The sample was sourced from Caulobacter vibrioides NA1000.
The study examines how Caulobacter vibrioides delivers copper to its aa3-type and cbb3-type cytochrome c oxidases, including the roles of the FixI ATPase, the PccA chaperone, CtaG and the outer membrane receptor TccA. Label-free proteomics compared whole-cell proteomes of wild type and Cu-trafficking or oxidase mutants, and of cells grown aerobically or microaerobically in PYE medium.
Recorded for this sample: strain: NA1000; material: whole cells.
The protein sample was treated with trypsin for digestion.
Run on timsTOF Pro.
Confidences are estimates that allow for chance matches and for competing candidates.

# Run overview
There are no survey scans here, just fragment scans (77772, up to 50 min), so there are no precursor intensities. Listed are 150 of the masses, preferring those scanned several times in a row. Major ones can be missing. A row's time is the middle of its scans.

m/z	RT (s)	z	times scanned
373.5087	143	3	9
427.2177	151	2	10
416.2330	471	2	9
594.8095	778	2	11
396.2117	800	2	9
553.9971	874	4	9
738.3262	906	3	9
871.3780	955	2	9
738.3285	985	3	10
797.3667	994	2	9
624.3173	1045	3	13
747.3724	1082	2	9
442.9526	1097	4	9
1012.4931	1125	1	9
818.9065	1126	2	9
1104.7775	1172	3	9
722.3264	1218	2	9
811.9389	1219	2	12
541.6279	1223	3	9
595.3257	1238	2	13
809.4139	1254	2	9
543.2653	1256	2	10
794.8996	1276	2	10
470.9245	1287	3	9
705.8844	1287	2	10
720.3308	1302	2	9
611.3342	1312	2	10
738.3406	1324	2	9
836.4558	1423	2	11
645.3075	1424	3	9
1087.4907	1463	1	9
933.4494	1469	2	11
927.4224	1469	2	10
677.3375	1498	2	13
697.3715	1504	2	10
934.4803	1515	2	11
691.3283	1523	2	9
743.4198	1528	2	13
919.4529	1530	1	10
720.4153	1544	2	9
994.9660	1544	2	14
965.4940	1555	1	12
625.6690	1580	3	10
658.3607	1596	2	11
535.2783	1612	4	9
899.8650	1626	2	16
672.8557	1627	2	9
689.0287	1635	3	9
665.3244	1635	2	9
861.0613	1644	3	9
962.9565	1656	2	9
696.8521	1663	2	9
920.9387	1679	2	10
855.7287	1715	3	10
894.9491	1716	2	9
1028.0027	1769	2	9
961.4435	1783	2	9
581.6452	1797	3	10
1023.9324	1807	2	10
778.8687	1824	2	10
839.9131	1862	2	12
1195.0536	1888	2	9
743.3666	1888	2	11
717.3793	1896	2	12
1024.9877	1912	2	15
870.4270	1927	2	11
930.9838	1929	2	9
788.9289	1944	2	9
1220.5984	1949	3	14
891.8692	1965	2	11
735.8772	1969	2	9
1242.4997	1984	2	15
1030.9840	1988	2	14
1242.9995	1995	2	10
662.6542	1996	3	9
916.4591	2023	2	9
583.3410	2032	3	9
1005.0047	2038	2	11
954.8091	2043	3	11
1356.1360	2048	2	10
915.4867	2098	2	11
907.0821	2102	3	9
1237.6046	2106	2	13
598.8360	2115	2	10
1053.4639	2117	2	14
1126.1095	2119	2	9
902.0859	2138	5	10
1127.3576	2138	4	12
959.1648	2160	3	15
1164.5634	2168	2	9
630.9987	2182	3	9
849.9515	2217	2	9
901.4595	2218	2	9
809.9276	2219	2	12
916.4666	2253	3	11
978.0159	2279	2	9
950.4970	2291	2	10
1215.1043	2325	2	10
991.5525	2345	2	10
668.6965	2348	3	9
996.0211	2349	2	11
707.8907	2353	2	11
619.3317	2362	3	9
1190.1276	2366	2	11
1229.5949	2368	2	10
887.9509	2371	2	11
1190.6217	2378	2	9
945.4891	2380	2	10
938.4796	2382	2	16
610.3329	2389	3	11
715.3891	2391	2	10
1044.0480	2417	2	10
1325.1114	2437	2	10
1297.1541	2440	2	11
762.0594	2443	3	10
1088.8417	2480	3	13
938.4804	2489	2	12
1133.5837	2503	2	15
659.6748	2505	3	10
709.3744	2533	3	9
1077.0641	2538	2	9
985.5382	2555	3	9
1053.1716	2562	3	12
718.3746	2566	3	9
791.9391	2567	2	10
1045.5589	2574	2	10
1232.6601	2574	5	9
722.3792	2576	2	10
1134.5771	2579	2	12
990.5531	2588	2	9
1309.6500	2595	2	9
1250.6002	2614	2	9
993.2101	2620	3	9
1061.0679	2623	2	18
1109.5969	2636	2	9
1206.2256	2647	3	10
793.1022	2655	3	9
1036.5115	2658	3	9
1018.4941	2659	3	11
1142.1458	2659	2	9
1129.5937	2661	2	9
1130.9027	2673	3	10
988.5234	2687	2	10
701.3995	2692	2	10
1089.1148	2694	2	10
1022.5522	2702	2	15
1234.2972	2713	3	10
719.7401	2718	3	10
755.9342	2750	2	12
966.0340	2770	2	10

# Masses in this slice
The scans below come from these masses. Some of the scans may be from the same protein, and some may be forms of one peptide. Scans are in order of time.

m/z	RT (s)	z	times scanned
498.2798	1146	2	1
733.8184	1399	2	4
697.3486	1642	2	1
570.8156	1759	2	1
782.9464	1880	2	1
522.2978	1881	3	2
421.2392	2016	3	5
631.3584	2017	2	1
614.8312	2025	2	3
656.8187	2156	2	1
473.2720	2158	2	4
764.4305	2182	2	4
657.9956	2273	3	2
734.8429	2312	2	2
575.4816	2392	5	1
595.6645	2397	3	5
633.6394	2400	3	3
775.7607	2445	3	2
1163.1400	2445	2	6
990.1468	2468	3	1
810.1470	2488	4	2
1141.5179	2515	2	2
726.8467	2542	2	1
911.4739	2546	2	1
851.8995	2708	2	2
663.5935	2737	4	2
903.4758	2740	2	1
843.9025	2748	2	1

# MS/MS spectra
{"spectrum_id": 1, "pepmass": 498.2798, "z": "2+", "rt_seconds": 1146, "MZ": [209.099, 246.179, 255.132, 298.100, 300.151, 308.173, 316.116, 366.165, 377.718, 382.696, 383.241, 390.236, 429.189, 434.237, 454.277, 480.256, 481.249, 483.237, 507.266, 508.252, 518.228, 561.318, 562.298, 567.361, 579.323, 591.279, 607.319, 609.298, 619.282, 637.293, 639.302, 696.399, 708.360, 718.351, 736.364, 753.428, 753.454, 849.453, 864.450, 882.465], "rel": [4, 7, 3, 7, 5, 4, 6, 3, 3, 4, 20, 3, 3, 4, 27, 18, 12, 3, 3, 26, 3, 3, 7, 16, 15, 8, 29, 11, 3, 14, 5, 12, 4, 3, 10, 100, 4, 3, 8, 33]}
Putative peptide: unknown

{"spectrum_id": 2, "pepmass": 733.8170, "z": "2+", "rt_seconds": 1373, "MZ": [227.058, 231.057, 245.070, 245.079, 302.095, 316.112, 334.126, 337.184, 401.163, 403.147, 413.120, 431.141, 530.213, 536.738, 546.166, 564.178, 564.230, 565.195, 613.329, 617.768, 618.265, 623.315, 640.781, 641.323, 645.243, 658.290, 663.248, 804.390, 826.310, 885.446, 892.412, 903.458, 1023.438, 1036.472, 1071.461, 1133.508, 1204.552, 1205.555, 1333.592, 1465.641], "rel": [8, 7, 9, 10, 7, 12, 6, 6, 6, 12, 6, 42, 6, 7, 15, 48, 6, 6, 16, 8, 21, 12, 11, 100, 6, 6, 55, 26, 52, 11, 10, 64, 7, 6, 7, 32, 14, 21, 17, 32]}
Putative peptide: ADEDGSC[Carbamidomethyl]DEVTLR
How sure: highly likely
From: Methyltransferase (CCNA_02002, A0A0H3CAV7)
Labelled peaks: [(431.14, "b4"), (1133.51, "y10-H2O"), (316.11, "b3"), (403.15, "a4"), (640.78, "y11^2+"), (892.41, "y7"), (1036.47, "y9")]
Probably co-isolated: GKDSGPVYVNDAED/2 at m/z 733.33, with y3 334.13, b7 641.32, b8 804.39, b9 903.46

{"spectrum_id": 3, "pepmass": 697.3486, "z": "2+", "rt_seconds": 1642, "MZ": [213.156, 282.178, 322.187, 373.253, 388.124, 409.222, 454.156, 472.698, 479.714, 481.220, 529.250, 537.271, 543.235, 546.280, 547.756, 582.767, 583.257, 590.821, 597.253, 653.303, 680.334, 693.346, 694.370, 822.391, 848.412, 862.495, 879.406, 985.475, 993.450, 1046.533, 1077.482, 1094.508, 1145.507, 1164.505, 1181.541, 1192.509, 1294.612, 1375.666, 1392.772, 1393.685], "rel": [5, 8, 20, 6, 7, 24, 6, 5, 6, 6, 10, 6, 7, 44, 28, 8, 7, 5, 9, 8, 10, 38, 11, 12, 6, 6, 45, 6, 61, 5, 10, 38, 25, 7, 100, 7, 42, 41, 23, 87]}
Putative peptide: VLSTNGEFHSFR
How sure: almost certain
From: Cysteine desulfhydrase/selenocysteine lyase (CCNA_02979, A0A0H3CDL2)
Labelled peaks: [(1181.54, "y10"), (1393.69, "parent"), (993.45, "y8"), (879.41, "y7"), (546.28, "y4"), (1294.61, "y11"), (1094.51, "y9"), (693.35, "y5"), (547.76, "y9^2+"), (409.22, "y3"), (322.19, "y2"), (822.39, "y6"), (1077.48, "y9-NH3"), (529.25, "y4-NH3"), (282.18, "b3-H2O"), (582.77, "y10-NH3^2+"), (1164.51, "y10-NH3"), (985.48, "b9"), (848.41, "b8"), (213.16, "b2")]

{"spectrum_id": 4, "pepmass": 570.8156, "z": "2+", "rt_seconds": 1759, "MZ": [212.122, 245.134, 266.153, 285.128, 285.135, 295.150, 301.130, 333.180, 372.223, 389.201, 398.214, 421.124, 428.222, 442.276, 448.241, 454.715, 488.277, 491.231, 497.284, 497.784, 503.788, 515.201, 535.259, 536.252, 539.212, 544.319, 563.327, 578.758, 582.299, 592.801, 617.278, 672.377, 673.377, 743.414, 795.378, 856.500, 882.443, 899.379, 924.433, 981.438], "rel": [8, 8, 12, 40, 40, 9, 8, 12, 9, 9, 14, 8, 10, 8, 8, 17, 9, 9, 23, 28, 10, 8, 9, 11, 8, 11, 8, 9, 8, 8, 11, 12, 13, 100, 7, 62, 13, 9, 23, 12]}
Putative peptide: FHLAQVNVGR
How sure: almost certain
From: DUF3291 domain-containing protein (CCNA_02581, A0A0H3CB09)
Labelled peaks: [(743.41, "y7"), (856.50, "y8"), (285.14, "b2"), (497.78, "y9^2+ 13C"), (497.28, "y9^2+"), (398.21, "b3"), (672.38, "y6"), (544.32, "y5"), (428.22, "y4-NH3")]

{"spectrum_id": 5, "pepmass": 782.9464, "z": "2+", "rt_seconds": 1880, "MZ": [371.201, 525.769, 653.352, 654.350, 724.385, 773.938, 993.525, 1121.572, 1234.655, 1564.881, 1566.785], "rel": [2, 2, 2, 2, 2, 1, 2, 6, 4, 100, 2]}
Putative peptide: VRDHTAAELGALALK
How sure: highly likely
From: Glycerophosphoryl diester phosphodiesterase (CCNA_02240, A0A0H3C9X0)
Labelled peaks: [(1564.88, "parent"), (1121.57, "b11"), (1234.66, "b12"), (525.77, "b10^2+"), (371.20, "b3"), (993.53, "b9"), (653.35, "b13^2+"), (773.94, "parent-H2O^2+")]

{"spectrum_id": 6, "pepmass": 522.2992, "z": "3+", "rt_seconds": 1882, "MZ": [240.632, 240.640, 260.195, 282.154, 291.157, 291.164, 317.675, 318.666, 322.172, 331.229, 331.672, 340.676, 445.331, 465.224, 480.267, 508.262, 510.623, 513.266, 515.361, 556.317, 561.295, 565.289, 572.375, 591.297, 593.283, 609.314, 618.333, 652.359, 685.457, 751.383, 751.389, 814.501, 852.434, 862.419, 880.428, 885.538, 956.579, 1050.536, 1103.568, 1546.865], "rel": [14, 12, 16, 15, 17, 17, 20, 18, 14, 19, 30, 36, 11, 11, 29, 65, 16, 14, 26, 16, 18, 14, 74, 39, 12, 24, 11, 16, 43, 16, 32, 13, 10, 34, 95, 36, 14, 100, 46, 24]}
Putative peptide: VRDHTAAELGALALK
How sure: almost certain
From: Glycerophosphoryl diester phosphodiesterase (CCNA_02240, A0A0H3C9X0)
Labelled peaks: [(1050.54, "b10"), (880.43, "b8"), (572.38, "y6"), (508.26, "b4"), (1103.57, "b11-H2O"), (685.46, "y7"), (591.30, "b5-H2O"), (340.68, "b6^2+"), (885.54, "y9"), (862.42, "b8-H2O"), (331.67, "b6-H2O^2+"), (480.27, "a4"), (515.36, "y5"), (609.31, "b5"), (331.23, "y3"), (561.30, "b11^2+"), (751.38, "b7"), (260.20, "y2"), (956.58, "y10"), (814.50, "y8"), (852.43, "a8")]

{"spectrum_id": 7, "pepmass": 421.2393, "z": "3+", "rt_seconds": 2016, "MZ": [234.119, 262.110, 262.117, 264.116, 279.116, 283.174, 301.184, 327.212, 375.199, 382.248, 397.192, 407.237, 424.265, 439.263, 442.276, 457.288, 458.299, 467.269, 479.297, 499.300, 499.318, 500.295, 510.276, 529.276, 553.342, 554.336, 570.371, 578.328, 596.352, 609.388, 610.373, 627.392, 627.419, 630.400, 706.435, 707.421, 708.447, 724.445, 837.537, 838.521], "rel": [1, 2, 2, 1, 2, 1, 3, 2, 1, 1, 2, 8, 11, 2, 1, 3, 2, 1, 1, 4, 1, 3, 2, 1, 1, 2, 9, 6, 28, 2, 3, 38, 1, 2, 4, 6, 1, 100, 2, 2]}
Putative peptide: YGGFLPGIRPGK
How sure: almost certain
From: Protein translocase subunit SecY (secY, A0A0H3C710)
Labelled peaks: [(724.45, "y7"), (627.39, "y6"), (424.27, "internal PGIR"), (570.37, "y5"), (707.42, "y7-NH3"), (301.18, "y3"), (457.29, "y4"), (262.12, "internal GGF"), (327.21, "internal GIR"), (553.34, "y5-NH3"), (283.17, "y3-H2O")]

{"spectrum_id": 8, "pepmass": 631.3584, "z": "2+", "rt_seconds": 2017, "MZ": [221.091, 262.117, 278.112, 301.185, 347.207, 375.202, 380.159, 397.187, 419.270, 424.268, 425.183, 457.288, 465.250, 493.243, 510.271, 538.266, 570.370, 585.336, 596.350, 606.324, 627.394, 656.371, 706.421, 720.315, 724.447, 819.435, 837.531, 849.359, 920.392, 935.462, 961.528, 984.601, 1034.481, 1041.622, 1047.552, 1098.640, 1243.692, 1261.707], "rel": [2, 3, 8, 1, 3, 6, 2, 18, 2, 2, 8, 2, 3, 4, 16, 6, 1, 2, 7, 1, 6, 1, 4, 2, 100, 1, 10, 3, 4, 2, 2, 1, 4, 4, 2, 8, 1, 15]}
The same neutral mass as scan 7, in a different charge state and at about the same time. The peaks in common include scan 7's y3, y4, y5, y6 and y7.
Putative peptide: YGGFLPGIRPGK
How sure: almost certain
From: Protein translocase subunit SecY (secY, A0A0H3C710)
Labelled peaks: [(724.45, "y7"), (397.19, "a4"), (510.27, "a5"), (1261.71, "parent"), (837.53, "y8"), (278.11, "b3"), (425.18, "b4"), (1098.64, "y11"), (627.39, "y6"), (375.20, "internal GGFL"), (538.27, "b5"), (1041.62, "y10"), (262.12, "internal GGF"), (221.09, "b2"), (457.29, "y4"), (424.27, "internal PGIR"), (419.27, "y8^2+"), (961.53, "b9"), (984.60, "y9"), (301.19, "y3"), (570.37, "y5")]

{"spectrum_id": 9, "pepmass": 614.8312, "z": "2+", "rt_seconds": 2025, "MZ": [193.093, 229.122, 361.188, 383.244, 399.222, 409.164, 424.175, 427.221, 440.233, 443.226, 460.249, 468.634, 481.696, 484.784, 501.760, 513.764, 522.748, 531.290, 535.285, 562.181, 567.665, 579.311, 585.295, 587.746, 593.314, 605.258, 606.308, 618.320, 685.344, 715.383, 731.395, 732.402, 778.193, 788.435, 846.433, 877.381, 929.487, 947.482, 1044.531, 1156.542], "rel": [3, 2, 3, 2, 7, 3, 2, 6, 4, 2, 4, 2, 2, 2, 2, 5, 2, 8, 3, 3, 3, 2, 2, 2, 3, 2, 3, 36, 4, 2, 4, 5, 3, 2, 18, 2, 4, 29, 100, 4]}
Putative peptide: AIPTDLSAVADR
How sure: almost certain
From: Cysteine desulfhydrase/selenocysteine lyase (CCNA_02979, A0A0H3CDL2)
Labelled peaks: [(1044.53, "y10"), (618.32, "y6"), (947.48, "y9"), (846.43, "y8"), (531.29, "y5"), (427.22, "internal IPTD"), (513.76, "y10-H2O^2+"), (731.40, "y7"), (460.25, "y4"), (361.19, "y3"), (606.31, "parent-NH3^2+"), (443.23, "y4-NH3"), (579.31, "y11^2+")]

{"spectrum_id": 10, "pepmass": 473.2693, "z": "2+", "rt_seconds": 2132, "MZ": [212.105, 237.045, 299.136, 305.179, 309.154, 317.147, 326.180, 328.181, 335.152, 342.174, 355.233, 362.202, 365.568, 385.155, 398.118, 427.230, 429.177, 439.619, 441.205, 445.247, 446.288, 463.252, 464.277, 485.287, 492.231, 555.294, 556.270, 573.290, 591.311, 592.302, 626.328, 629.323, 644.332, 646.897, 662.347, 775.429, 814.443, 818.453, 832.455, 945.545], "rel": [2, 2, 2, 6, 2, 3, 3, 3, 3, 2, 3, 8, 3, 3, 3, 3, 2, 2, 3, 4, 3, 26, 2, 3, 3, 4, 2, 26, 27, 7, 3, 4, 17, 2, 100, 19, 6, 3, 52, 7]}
Putative peptide: LGIAQTGTGK
How sure: almost certain
From: DEAD-box ATP-dependent RNA helicase RhpA (rhlB, A0A0H3C8I9)
Labelled peaks: [(662.35, "y7"), (832.46, "y9"), (591.31, "y6"), (463.25, "y5"), (573.29, "y6-H2O"), (775.43, "y8"), (644.33, "y7-H2O"), (362.20, "y4"), (814.44, "y9-H2O"), (305.18, "y3"), (445.25, "y5-H2O"), (355.23, "b4"), (317.15, "internal TGTG")]

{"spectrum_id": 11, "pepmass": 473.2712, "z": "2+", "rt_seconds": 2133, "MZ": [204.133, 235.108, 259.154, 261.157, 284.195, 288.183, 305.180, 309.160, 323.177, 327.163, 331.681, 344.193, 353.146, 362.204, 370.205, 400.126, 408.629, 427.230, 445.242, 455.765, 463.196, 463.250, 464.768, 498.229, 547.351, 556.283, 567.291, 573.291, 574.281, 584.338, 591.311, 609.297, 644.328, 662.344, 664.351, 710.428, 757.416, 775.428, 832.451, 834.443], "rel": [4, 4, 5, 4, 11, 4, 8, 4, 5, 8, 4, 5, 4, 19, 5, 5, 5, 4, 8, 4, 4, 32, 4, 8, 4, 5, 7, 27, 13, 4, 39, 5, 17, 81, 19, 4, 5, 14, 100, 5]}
Same precursor as scan 10 and at about the same time. Recurring here: scan 10's y3, y4, y5, y6, y7, y8 and y9.
Putative peptide: LGIAQTGTGK
How sure: almost certain
From: DEAD-box ATP-dependent RNA helicase RhpA (rhlB, A0A0H3C8I9)
Labelled peaks: [(832.45, "y9"), (662.34, "y7"), (591.31, "y6"), (463.25, "y5"), (573.29, "y6-H2O"), (362.20, "y4"), (644.33, "y7-H2O"), (775.43, "y8"), (574.28, "y6-NH3"), (284.20, "b3"), (305.18, "y3"), (445.24, "y5-H2O"), (344.19, "y4-H2O"), (757.42, "y8-H2O"), (370.21, "internal GIAQ"), (204.13, "y2"), (584.34, "b6"), (331.68, "y7^2+")]

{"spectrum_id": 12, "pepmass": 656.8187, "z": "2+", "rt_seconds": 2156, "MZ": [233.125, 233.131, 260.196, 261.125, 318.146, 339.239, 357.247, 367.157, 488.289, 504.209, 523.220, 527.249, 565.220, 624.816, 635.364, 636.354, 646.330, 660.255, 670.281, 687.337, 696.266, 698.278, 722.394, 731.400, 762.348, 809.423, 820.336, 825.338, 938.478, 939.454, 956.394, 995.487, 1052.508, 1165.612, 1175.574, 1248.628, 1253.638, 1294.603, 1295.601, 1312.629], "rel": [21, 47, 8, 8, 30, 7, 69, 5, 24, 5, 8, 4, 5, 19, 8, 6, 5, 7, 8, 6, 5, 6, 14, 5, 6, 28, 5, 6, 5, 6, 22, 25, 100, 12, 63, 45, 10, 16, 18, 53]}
Putative peptide: M[Oxidation]IGGESSFMPLK
How sure: almost certain
From: Protein translocase subunit SecY (secY, A0A0H3C710)
Labelled peaks: [(1052.51, "y10"), (357.25, "y3"), (1312.63, "parent"), (233.13, "a2"), (318.15, "b3"), (809.42, "y7"), (995.49, "y9"), (488.29, "y4"), (956.39, "b9"), (624.82, "parent-CH4SO^2+"), (722.39, "y6"), (1165.61, "y11"), (260.20, "y2"), (635.36, "y5"), (261.13, "b2"), (339.24, "y3-H2O"), (660.26, "b7-H2O"), (825.34, "b8"), (938.48, "y8"), (504.21, "b5"), (527.25, "b6-CH4SO")]

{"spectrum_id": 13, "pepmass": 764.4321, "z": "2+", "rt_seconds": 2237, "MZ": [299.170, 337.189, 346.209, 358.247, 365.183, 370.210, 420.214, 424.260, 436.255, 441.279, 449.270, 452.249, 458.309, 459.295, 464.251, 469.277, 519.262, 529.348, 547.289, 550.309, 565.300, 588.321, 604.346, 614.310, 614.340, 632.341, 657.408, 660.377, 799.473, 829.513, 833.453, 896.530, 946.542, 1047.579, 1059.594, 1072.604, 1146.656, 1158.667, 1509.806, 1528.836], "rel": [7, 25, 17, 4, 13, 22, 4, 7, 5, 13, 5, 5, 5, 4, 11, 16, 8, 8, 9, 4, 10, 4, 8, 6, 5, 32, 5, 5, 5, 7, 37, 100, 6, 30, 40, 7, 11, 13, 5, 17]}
Putative peptide: ALGQVYPAAQALVAR
How sure: almost certain
From: Cysteine desulfhydrase/selenocysteine lyase (CCNA_02979, A0A0H3CDL2)
Labelled peaks: [(896.53, "y9"), (1059.59, "y10"), (632.34, "b6"), (370.21, "b4"), (469.28, "b5"), (1158.67, "y11"), (441.28, "y4-NH3"), (604.35, "a6"), (529.35, "y5"), (299.17, "internal LGQ"), (458.31, "y4"), (452.25, "b5-NH3"), (657.41, "y6"), (799.47, "y8"), (614.34, "b6-H2O")]
Probably co-isolated: EPGVVTLPQGLQYK/2 at m/z 764.92, with y7 833.45, y8 946.54, y9 1047.58, y10 1146.66

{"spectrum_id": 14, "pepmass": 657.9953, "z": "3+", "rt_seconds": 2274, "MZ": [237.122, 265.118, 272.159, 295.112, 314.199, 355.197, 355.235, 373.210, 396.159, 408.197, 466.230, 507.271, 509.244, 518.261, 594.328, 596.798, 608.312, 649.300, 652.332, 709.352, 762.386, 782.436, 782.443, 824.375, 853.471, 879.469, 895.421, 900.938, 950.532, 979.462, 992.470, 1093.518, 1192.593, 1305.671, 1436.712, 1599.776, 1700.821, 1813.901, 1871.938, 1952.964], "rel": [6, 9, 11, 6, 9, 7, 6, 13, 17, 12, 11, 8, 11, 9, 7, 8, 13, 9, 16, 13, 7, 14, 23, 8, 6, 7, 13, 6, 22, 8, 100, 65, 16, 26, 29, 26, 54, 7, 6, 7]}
Putative peptide: TGITYMLVTPADDKGFDK
How sure: almost certain
From: DEAD-box ATP-dependent RNA helicase RhpA (rhlB, A0A0H3C8I9)
Labelled peaks: [(992.47, "y9"), (1093.52, "y10"), (1700.82, "y15"), (1436.71, "y13"), (1305.67, "y12"), (1599.78, "y14"), (396.16, "internal TYM"), (1192.59, "y11"), (895.42, "y8"), (373.21, "b4"), (709.35, "y6"), (408.20, "internal YML"), (509.24, "internal ITYM"), (466.23, "y4"), (272.16, "b3"), (518.26, "b5-H2O"), (649.30, "b6-H2O"), (265.12, "internal TY"), (596.80, "y11^2+"), (824.38, "y7"), (879.47, "b8"), (762.39, "b7-H2O"), (355.20, "b4-H2O"), (594.33, "y5"), (1813.90, "y16"), (237.12, "internal TY-CO"), (295.11, "internal YM")]

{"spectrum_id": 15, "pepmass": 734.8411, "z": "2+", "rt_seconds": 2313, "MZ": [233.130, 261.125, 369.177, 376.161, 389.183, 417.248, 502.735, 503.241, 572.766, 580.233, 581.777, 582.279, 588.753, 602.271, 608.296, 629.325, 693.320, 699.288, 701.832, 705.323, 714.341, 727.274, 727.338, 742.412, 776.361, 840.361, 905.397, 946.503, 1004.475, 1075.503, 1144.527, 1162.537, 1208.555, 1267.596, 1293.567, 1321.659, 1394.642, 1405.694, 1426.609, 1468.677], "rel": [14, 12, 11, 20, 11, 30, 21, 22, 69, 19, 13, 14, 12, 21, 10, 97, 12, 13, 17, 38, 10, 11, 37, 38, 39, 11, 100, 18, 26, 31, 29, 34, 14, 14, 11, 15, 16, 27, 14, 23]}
Putative peptide: M[Oxidation]LDM[Oxidation]GFIPDIER
How sure: almost certain
From: DEAD-box ATP-dependent RNA helicase RhpA (rhlB, A0A0H3C8I9)
Labelled peaks: [(629.33, "y5"), (776.36, "b7-CH4SO"), (742.41, "y6"), (417.25, "y3"), (1468.68, "parent"), (946.50, "y8"), (1321.66, "y11"), (233.13, "a2"), (1208.56, "y10"), (699.29, "a6"), (261.13, "b2"), (727.27, "b6"), (840.36, "b7")]

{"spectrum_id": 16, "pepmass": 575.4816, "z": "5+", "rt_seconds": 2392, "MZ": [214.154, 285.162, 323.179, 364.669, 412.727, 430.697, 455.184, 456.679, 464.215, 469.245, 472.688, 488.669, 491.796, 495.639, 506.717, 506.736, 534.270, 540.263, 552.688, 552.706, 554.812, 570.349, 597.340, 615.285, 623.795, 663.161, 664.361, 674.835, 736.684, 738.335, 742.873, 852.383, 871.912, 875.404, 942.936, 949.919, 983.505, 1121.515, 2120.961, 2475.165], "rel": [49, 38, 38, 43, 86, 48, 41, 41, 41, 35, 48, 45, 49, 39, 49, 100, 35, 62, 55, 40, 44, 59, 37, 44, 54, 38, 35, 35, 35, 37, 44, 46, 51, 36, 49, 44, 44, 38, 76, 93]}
Putative peptide: GLDIPAVSHVFNYDVPHHADDYVHR
How sure: highly likely
From: DEAD-box ATP-dependent RNA helicase RhpA (rhlB, A0A0H3C8I9)
Labelled peaks: [(506.74, "y8^2+"), (2475.17, "y21"), (2120.96, "y17"), (623.80, "y10^2+"), (942.94, "y15^2+"), (615.29, "y10-NH3^2+"), (875.40, "y7"), (736.68, "y18^3+")]

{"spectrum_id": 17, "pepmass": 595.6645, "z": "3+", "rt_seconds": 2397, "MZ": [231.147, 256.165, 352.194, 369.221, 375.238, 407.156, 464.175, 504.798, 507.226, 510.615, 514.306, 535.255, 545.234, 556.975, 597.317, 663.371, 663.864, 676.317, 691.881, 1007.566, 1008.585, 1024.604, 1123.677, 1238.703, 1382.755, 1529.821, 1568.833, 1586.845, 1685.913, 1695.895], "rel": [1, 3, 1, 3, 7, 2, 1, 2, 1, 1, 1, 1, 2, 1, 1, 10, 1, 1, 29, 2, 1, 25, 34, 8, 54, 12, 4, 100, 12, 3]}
Putative peptide: VVGFGSDVPAFLARPPR
How sure: almost certain
From: DEAD-box ATP-dependent RNA helicase RhpA (rhlB, A0A0H3C8I9)
Labelled peaks: [(1586.85, "y15"), (1382.76, "y13"), (1123.68, "y10"), (691.88, "y13^2+"), (1024.60, "y9"), (1529.82, "y14"), (1685.91, "y16"), (663.37, "y12^2+"), (1238.70, "y11"), (1568.83, "y15-H2O"), (369.22, "y3"), (256.17, "b3"), (407.16, "internal FGSD"), (352.19, "y3-NH3"), (510.62, "y14^3+")]

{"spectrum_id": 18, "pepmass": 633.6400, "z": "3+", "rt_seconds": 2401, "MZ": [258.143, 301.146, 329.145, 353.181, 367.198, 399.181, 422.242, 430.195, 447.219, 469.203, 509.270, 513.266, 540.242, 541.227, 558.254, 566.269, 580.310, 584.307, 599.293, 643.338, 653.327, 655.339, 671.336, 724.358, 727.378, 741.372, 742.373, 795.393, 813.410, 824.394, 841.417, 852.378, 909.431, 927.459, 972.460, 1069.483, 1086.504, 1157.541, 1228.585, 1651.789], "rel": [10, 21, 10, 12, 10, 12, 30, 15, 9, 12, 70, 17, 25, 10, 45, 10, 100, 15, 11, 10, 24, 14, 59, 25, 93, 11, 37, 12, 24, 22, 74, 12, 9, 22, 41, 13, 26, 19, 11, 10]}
Putative peptide: ASAAEQLAANMNFASFQK
How sure: almost certain
From: Protein translocase subunit SecY (secY, A0A0H3C710)
Labelled peaks: [(580.31, "y5"), (727.38, "y6"), (841.42, "y7"), (509.27, "y4"), (671.34, "b7"), (558.25, "b6"), (972.46, "y8"), (742.37, "b8"), (422.24, "y3"), (1086.50, "y9"), (724.36, "b8-H2O"), (540.24, "b6-H2O"), (653.33, "b7-H2O"), (813.41, "b9"), (824.39, "y7-NH3"), (927.46, "b10"), (301.15, "b4"), (1157.54, "y10"), (430.20, "b5"), (1069.48, "y9-NH3"), (795.39, "b9-H2O"), (1228.59, "y11"), (541.23, "b6-NH3"), (1651.79, "y15-H2O"), (258.14, "y2-NH3"), (643.34, "a7"), (329.15, "internal AEQ"), (909.43, "b10-H2O")]

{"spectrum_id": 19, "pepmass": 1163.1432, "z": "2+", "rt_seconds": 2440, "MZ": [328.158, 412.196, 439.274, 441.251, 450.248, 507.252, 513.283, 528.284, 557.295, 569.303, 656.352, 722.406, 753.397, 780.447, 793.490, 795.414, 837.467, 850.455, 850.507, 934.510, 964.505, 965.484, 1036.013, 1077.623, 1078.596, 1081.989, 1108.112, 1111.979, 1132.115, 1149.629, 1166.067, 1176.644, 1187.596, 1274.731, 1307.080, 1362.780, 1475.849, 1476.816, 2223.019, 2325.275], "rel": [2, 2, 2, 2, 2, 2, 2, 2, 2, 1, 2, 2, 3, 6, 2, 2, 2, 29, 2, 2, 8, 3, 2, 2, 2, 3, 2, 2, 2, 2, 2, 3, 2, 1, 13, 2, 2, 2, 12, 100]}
Putative peptide: IAAGQAGPLGEALVLNPPGAGPQAR
How sure: highly likely
From: Cysteine desulfhydrase/selenocysteine lyase (CCNA_02979, A0A0H3CDL2)
Labelled peaks: [(2325.28, "parent"), (850.46, "y9"), (964.51, "y10"), (753.40, "y8"), (1176.64, "y12"), (528.28, "y5"), (656.35, "y7"), (441.25, "b5"), (1149.63, "b13"), (1475.85, "b16"), (934.51, "y20-NH3^2+"), (569.30, "b7")]

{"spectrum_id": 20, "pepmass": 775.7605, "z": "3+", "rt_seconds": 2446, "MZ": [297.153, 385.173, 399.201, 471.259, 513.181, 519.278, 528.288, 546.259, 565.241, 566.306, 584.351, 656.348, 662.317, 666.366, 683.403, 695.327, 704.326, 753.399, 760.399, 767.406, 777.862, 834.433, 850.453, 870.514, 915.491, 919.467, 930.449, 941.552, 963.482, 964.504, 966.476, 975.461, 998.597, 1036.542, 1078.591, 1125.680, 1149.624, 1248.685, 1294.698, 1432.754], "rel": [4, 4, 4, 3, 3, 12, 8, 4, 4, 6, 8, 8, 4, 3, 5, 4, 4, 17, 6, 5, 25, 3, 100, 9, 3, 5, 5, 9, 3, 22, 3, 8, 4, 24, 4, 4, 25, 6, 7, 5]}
Same neutral mass as scan 19, in a different charge state and at about the same time. Recurring here: scan 19's b13, y5, y7, y8, y9 and y10.
Putative peptide: IAAGQAGPLGEALVLNPPGAGPQAR
How sure: highly likely
From: Cysteine desulfhydrase/selenocysteine lyase (CCNA_02979, A0A0H3CDL2)
Labelled peaks: [(850.45, "y9"), (1149.62, "b13"), (1036.54, "b12"), (964.50, "y10"), (753.40, "y8"), (528.29, "y5"), (656.35, "y7"), (1248.69, "b14")]

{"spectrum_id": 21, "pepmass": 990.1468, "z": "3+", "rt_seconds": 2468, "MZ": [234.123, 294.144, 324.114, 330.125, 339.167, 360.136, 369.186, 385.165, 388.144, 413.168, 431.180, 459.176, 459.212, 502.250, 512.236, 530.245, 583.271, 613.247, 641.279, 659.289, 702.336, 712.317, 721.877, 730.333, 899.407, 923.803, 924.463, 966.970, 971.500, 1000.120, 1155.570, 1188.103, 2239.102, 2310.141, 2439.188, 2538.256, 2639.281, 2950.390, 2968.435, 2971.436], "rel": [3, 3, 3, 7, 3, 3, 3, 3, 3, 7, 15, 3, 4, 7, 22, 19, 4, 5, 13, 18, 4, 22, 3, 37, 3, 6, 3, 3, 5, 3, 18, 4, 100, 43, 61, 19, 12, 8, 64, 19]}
Putative peptide: AEETVEAPAEAVAEIVDTPAM[Oxidation]AEERPAR
How sure: about even
From: DEAD-box ATP-dependent RNA helicase RhpA (rhlB, A0A0H3C8I9), if the peptide is right
Labelled peaks: [(2239.10, "y21"), (2968.44, "parent"), (2439.19, "y23"), (2310.14, "y22"), (730.33, "b7"), (712.32, "b7-H2O"), (512.24, "b5-H2O"), (2538.26, "y24"), (530.25, "b5"), (659.29, "b6"), (1155.57, "y22^2+"), (431.18, "b4"), (641.28, "b6-H2O"), (2639.28, "y25"), (413.17, "b4-H2O"), (330.13, "b3"), (502.25, "a5"), (971.50, "y18^2+"), (702.34, "a7"), (459.21, "internal EETV")]

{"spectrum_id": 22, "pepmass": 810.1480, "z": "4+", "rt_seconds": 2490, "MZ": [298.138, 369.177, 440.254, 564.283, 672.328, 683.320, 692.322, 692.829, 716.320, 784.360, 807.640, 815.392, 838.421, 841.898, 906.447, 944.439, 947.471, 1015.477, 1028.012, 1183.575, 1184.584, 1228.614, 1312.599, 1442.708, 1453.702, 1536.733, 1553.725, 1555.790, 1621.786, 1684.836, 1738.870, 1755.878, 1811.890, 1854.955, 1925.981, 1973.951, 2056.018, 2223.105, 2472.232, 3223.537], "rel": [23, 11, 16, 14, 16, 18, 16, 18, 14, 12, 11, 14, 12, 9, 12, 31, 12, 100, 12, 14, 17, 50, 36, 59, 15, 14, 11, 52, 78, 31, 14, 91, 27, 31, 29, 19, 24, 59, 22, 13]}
Putative peptide: ERAEETVEAPAEAVAEIVDTPAMAEERPAR
How sure: highly likely
From: DEAD-box ATP-dependent RNA helicase RhpA (rhlB, A0A0H3C8I9)
Labelled peaks: [(1015.48, "b9"), (1755.88, "y16"), (1442.71, "y13"), (2223.11, "y21"), (1555.79, "y14"), (1228.61, "y11"), (1312.60, "b12"), (1854.96, "y17"), (944.44, "b8"), (1684.84, "y15"), (1925.98, "y18"), (298.14, "internal EAP"), (683.32, "b13-H2O^2+"), (692.83, "b13^2+ 13C"), (1184.58, "b11 13C"), (692.32, "b13^2+"), (672.33, "y12^2+"), (564.28, "y10^2+"), (1536.73, "b15-NH3"), (1183.58, "b11"), (1738.87, "y16-NH3"), (716.32, "b6"), (815.39, "b7"), (1028.01, "y19^2+"), (369.18, "internal EAPA"), (1553.73, "b15"), (841.90, "b16^2+")]

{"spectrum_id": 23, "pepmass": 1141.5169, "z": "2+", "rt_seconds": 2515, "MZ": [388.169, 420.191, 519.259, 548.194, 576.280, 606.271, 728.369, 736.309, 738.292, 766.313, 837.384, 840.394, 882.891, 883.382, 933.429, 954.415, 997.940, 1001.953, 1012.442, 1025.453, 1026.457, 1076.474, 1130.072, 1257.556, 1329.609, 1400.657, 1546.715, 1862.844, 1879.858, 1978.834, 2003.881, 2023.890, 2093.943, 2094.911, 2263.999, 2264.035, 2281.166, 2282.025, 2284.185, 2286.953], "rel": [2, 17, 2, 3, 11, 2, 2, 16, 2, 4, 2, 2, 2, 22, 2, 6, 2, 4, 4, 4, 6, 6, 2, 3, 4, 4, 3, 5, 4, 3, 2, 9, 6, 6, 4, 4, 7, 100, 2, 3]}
Putative peptide: VGLSAYHDEGDIAAFC[Carbamidomethyl]GVC[Carbamidomethyl]AGL
How sure: highly likely
From: Cysteine desulfhydrase/selenocysteine lyase (CCNA_02979, A0A0H3CDL2)
Labelled peaks: [(2282.03, "parent"), (883.38, "y8"), (420.19, "y4"), (736.31, "y7"), (576.28, "y6"), (954.42, "y9"), (1862.84, "b18"), (1025.45, "y10"), (1546.72, "b15"), (1257.56, "b12"), (519.26, "y5"), (728.37, "b7")]

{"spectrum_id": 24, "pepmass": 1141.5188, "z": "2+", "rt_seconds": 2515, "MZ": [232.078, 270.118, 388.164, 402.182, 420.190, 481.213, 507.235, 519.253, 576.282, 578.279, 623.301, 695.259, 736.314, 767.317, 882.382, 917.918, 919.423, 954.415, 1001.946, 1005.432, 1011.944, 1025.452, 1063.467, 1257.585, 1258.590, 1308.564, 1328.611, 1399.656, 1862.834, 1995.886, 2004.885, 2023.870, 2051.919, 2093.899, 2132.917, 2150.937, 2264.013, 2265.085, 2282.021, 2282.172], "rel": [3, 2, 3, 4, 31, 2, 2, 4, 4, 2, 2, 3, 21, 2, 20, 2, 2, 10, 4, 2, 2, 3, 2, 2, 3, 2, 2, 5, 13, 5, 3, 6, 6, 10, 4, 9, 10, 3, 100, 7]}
Same precursor as scan 23 and at about the same time. The peaks in common include scan 23's b18, y4, y5, y6, y7, y9 and y10.
Putative peptide: VGLSAYHDEGDIAAFC[Carbamidomethyl]GVC[Carbamidomethyl]AGL
How sure: almost certain
From: Cysteine desulfhydrase/selenocysteine lyase (CCNA_02979, A0A0H3CDL2)
Labelled peaks: [(2282.02, "parent"), (420.19, "y4"), (736.31, "y7"), (882.38, "b17^2+"), (1862.83, "b18"), (954.42, "y9"), (2093.90, "b20"), (2150.94, "b21"), (1399.66, "b14"), (519.25, "y5"), (576.28, "y6"), (402.18, "y4-H2O"), (2132.92, "b21-H2O"), (2004.89, "b19-H2O"), (1025.45, "y10"), (388.16, "internal GVC[Carbamidomethyl]A"), (1258.59, "b12 13C"), (1257.59, "b12"), (1328.61, "b13"), (1011.94, "b19^2+"), (1063.47, "y20^2+")]

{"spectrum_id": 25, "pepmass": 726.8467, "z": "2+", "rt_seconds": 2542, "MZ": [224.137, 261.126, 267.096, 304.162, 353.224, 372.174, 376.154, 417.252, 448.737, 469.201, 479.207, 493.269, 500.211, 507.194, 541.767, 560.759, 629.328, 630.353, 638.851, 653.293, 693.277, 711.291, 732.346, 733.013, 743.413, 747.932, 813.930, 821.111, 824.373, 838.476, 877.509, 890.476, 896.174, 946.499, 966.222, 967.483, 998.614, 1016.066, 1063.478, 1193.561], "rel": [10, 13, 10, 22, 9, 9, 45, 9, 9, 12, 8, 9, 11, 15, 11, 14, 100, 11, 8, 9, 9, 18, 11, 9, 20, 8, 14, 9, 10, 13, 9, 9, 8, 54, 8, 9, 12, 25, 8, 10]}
Compared with scan 15, this peptide measures about 15.99 Da lighter. The peaks in common include that scan's b2, y3, y5 and y8. Moved by the same mass: scan 15's b6 to 711.29, b7 to 824.37.
Putative peptide: M[Oxidation]LDMGFIPDIER
How sure: almost certain
From: DEAD-box ATP-dependent RNA helicase RhpA (rhlB, A0A0H3C8I9)
Labelled peaks: [(629.33, "y5"), (946.50, "y8"), (376.15, "b3"), (304.16, "y2"), (711.29, "b6"), (507.19, "b4"), (261.13, "b2"), (824.37, "b7"), (693.28, "b6-H2O"), (417.25, "y3")]

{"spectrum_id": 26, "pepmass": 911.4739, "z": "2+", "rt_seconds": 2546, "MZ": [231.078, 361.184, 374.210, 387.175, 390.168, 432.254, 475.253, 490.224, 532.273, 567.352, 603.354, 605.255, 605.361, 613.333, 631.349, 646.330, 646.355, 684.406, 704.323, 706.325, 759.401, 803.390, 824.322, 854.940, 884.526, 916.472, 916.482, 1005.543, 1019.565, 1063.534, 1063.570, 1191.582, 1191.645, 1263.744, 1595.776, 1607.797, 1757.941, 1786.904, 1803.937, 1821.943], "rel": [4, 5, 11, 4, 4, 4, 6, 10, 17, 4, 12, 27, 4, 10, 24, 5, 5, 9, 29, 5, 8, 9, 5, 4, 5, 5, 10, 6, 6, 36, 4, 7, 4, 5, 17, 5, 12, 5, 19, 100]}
Putative peptide: LLM[Oxidation]TGVQFLVVDEADR
How sure: almost certain
From: DEAD-box ATP-dependent RNA helicase RhpA (rhlB, A0A0H3C8I9)
Labelled peaks: [(1821.94, "parent"), (1063.53, "y9"), (704.32, "y6"), (605.26, "y5"), (631.35, "b6"), (532.27, "b5"), (1595.78, "y14"), (603.35, "a6"), (374.21, "b3"), (490.22, "y4"), (613.33, "b6-H2O"), (803.39, "y7"), (759.40, "b7"), (1191.58, "y10"), (475.25, "b4"), (1019.57, "b9"), (916.47, "y8"), (361.18, "y3"), (854.94, "y15^2+"), (567.35, "b6-CH4SO")]

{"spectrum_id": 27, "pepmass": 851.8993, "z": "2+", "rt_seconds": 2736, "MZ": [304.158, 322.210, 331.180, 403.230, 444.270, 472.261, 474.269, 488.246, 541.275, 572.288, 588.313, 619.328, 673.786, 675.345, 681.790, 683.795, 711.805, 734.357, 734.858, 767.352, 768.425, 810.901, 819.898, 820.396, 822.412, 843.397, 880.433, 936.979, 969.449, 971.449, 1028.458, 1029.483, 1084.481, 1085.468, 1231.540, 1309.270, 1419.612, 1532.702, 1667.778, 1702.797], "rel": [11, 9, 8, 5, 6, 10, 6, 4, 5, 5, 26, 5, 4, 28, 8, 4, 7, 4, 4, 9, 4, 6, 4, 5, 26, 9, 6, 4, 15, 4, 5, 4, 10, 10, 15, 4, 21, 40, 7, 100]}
Putative peptide: GLLGMFDM[Oxidation]FSGGAVER
How sure: almost certain
From: Protein translocase subunit SecY (secY, A0A0H3C710)
Labelled peaks: [(1702.80, "parent"), (1532.70, "y14"), (675.35, "y7"), (822.41, "y8"), (588.31, "y6"), (1419.61, "y13"), (969.45, "y9"), (1231.54, "y11"), (304.16, "y2"), (1084.48, "y10"), (472.26, "b5"), (843.40, "parent-NH3^2+"), (681.79, "y12^2+"), (474.27, "y4"), (403.23, "y3"), (1028.46, "b9"), (619.33, "b6"), (734.36, "b7")]

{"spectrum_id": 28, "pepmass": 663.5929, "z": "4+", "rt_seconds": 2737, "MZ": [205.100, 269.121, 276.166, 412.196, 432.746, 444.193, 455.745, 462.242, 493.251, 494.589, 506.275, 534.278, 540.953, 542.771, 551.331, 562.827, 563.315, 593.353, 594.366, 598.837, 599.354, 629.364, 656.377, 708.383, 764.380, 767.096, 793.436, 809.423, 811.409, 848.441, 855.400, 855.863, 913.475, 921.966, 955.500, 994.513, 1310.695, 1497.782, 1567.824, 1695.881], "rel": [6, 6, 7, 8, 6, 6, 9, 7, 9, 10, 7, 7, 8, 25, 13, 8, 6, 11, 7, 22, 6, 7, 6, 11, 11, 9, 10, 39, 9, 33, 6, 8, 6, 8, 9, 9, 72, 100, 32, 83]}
Putative peptide: ERPPVETFGAAWDALFDRPIAHR
How sure: highly likely
From: Glycerophosphoryl diester phosphodiesterase (CCNA_02240, A0A0H3C9X0)
Labelled peaks: [(1695.88, "y15"), (1310.70, "y11"), (809.42, "b7"), (848.44, "y15^2+"), (1567.82, "y13"), (542.77, "b10^2+"), (593.35, "y5"), (994.51, "y8-NH3"), (811.41, "y14-NH3^2+"), (562.83, "y9^2+"), (921.97, "y16^2+"), (506.28, "y8^2+"), (462.24, "b4-H2O"), (269.12, "b2-NH3"), (432.75, "y7^2+"), (913.48, "y16-NH3^2+")]

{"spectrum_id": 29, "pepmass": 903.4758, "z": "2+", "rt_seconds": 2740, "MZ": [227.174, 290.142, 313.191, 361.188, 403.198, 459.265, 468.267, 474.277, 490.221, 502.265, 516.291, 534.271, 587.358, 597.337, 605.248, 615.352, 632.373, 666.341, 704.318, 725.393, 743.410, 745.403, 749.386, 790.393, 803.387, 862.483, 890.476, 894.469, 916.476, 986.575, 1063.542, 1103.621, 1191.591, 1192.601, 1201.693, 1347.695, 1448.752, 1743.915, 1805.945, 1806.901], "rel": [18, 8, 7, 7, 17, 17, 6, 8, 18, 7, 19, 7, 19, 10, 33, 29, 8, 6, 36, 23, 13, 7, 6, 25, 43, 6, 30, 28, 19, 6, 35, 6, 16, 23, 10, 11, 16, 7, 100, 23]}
Relative to scan 26, the neutral mass is about 16.00 Da lighter. The peaks in common include that scan's y3, y4, y5, y6, y7, y8, y9 and y10. Moved by the same mass: scan 26's b4 to 459.27, b6 to 615.35, b7 to 743.41.
Putative peptide: LLMTGVQFLVVDEADR
How sure: almost certain
From: DEAD-box ATP-dependent RNA helicase RhpA (rhlB, A0A0H3C8I9)
Labelled peaks: [(1805.95, "parent"), (803.39, "y7"), (704.32, "y6"), (1063.54, "y9"), (605.25, "y5"), (890.48, "b8"), (615.35, "b6"), (894.47, "parent-H2O^2+"), (790.39, "y14^2+"), (725.39, "b7-H2O"), (1192.60, "y10 13C"), (516.29, "b5"), (916.48, "y8"), (587.36, "a6"), (490.22, "y4"), (227.17, "b2"), (459.27, "b4"), (403.20, "internal LMTG"), (1191.59, "y10"), (1448.75, "y13"), (743.41, "b7"), (1347.70, "y12"), (597.34, "b6-H2O"), (1201.69, "b11"), (290.14, "y2"), (361.19, "y3"), (862.48, "a8")]

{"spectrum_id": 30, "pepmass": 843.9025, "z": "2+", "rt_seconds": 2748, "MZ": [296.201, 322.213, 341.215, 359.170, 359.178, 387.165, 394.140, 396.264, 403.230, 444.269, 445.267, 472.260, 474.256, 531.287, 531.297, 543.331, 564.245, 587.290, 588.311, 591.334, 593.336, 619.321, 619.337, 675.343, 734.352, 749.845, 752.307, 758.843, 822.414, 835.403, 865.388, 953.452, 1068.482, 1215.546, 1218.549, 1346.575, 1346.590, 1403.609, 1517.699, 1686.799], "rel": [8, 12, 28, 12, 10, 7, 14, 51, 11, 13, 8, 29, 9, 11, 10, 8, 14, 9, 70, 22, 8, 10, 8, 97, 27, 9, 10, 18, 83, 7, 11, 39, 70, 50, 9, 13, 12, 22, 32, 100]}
Against scan 27, this peptide measures about 15.99 Da lighter. Recurring here: scan 27's b5, b6, b7, y3, y6, y7 and y8. Moved by the same mass: that scan's y9 to 953.45, y10 to 1068.48, y11 to 1215.55, y13 to 1403.61.
Putative peptide: GLLGMFDMFSGGAVER
How sure: almost certain
From: Protein translocase subunit SecY (secY, A0A0H3C710)
Labelled peaks: [(1686.80, "parent"), (675.34, "y7"), (822.41, "y8"), (588.31, "y6"), (1068.48, "y10"), (1215.55, "y11"), (953.45, "y9"), (472.26, "b5"), (341.22, "b4"), (734.35, "b7"), (1403.61, "y13"), (591.33, "a6"), (758.84, "y14^2+"), (394.14, "internal MFD"), (1346.59, "y12"), (865.39, "b8"), (403.23, "y3"), (531.29, "y5"), (619.32, "b6"), (749.85, "y14-H2O^2+")]

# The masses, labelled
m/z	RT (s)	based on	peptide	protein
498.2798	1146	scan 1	unknown	-
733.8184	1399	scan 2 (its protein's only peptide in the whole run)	ADEDGSC[Carbamidomethyl]DEVTLR	Methyltransferase (A0A0H3CAV7) (rests on one peptide)
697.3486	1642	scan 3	VLSTNGEFHSFR	Cysteine desulfhydrase/selenocysteine lyase (A0A0H3CDL2)
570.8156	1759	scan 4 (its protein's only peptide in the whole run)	FHLAQVNVGR	DUF3291 domain-containing protein (A0A0H3CB09) (rests on one peptide)
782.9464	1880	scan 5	VRDHTAAELGALALK	Glycerophosphoryl diester phosphodiesterase (A0A0H3C9X0)
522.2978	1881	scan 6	VRDHTAAELGALALK	Glycerophosphoryl diester phosphodiesterase (A0A0H3C9X0)
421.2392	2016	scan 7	YGGFLPGIRPGK	secY
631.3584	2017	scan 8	YGGFLPGIRPGK	secY
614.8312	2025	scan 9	AIPTDLSAVADR	Cysteine desulfhydrase/selenocysteine lyase (A0A0H3CDL2)
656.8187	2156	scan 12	M[Oxidation]IGGESSFMPLK	secY
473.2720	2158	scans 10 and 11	LGIAQTGTGK	rhlB
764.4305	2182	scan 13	ALGQVYPAAQALVAR	Cysteine desulfhydrase/selenocysteine lyase (A0A0H3CDL2)
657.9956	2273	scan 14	TGITYMLVTPADDKGFDK	rhlB
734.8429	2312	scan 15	M[Oxidation]LDM[Oxidation]GFIPDIER	rhlB
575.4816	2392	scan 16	GLDIPAVSHVFNYDVPHHADDYVHR	rhlB
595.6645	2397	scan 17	VVGFGSDVPAFLARPPR	rhlB
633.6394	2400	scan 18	ASAAEQLAANMNFASFQK	secY
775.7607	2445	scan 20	IAAGQAGPLGEALVLNPPGAGPQAR	Cysteine desulfhydrase/selenocysteine lyase (A0A0H3CDL2)
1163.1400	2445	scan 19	IAAGQAGPLGEALVLNPPGAGPQAR	Cysteine desulfhydrase/selenocysteine lyase (A0A0H3CDL2)
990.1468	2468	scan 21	AEETVEAPAEAVAEIVDTPAM[Oxidation]AEERPAR (uncertain)	rhlB, if the peptide is right
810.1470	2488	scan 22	ERAEETVEAPAEAVAEIVDTPAMAEERPAR	rhlB
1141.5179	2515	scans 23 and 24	VGLSAYHDEGDIAAFC[Carbamidomethyl]GVC[Carbamidomethyl]AGL	Cysteine desulfhydrase/selenocysteine lyase (A0A0H3CDL2)
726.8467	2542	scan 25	M[Oxidation]LDMGFIPDIER	rhlB
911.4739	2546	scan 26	LLM[Oxidation]TGVQFLVVDEADR	rhlB
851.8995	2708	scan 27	GLLGMFDM[Oxidation]FSGGAVER	secY
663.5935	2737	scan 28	ERPPVETFGAAWDALFDRPIAHR	Glycerophosphoryl diester phosphodiesterase (A0A0H3C9X0)
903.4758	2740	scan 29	LLMTGVQFLVVDEADR	rhlB
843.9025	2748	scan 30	GLLGMFDMFSGGAVER	secY

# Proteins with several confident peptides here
- Scans 3, 9, 13, 19, 20, 23 and 24: 5 peptides of Cysteine desulfhydrase/selenocysteine lyase (CCNA_02979, A0A0H3CDL2). These scans cover residues 63-77, 112-123, 203-214, 317-341 and 373-394 of its 394 residues.
- Scans 5, 6 and 28: 2 peptides of Glycerophosphoryl diester phosphodiesterase (CCNA_02240, A0A0H3C9X0). These scans cover residues 5-27 and 83-97 of its 257 residues.
- Scans 7, 8, 12, 18, 27 and 30: 4 peptides of Protein translocase subunit SecY (secY, A0A0H3C710). These scans cover residues 2-19, 63-78, 260-271 and 355-366 of its 451 residues.
- Scans 10, 11, 14, 15, 16, 17, 22, 25, 26 and 29: 7 peptides of DEAD-box ATP-dependent RNA helicase RhpA (rhlB, A0A0H3C8I9). These scans cover residues 43-52, 143-170, 309-333, 343-360, 418-447 and 498-514 of its 517 residues. Scan 21 may belong here too.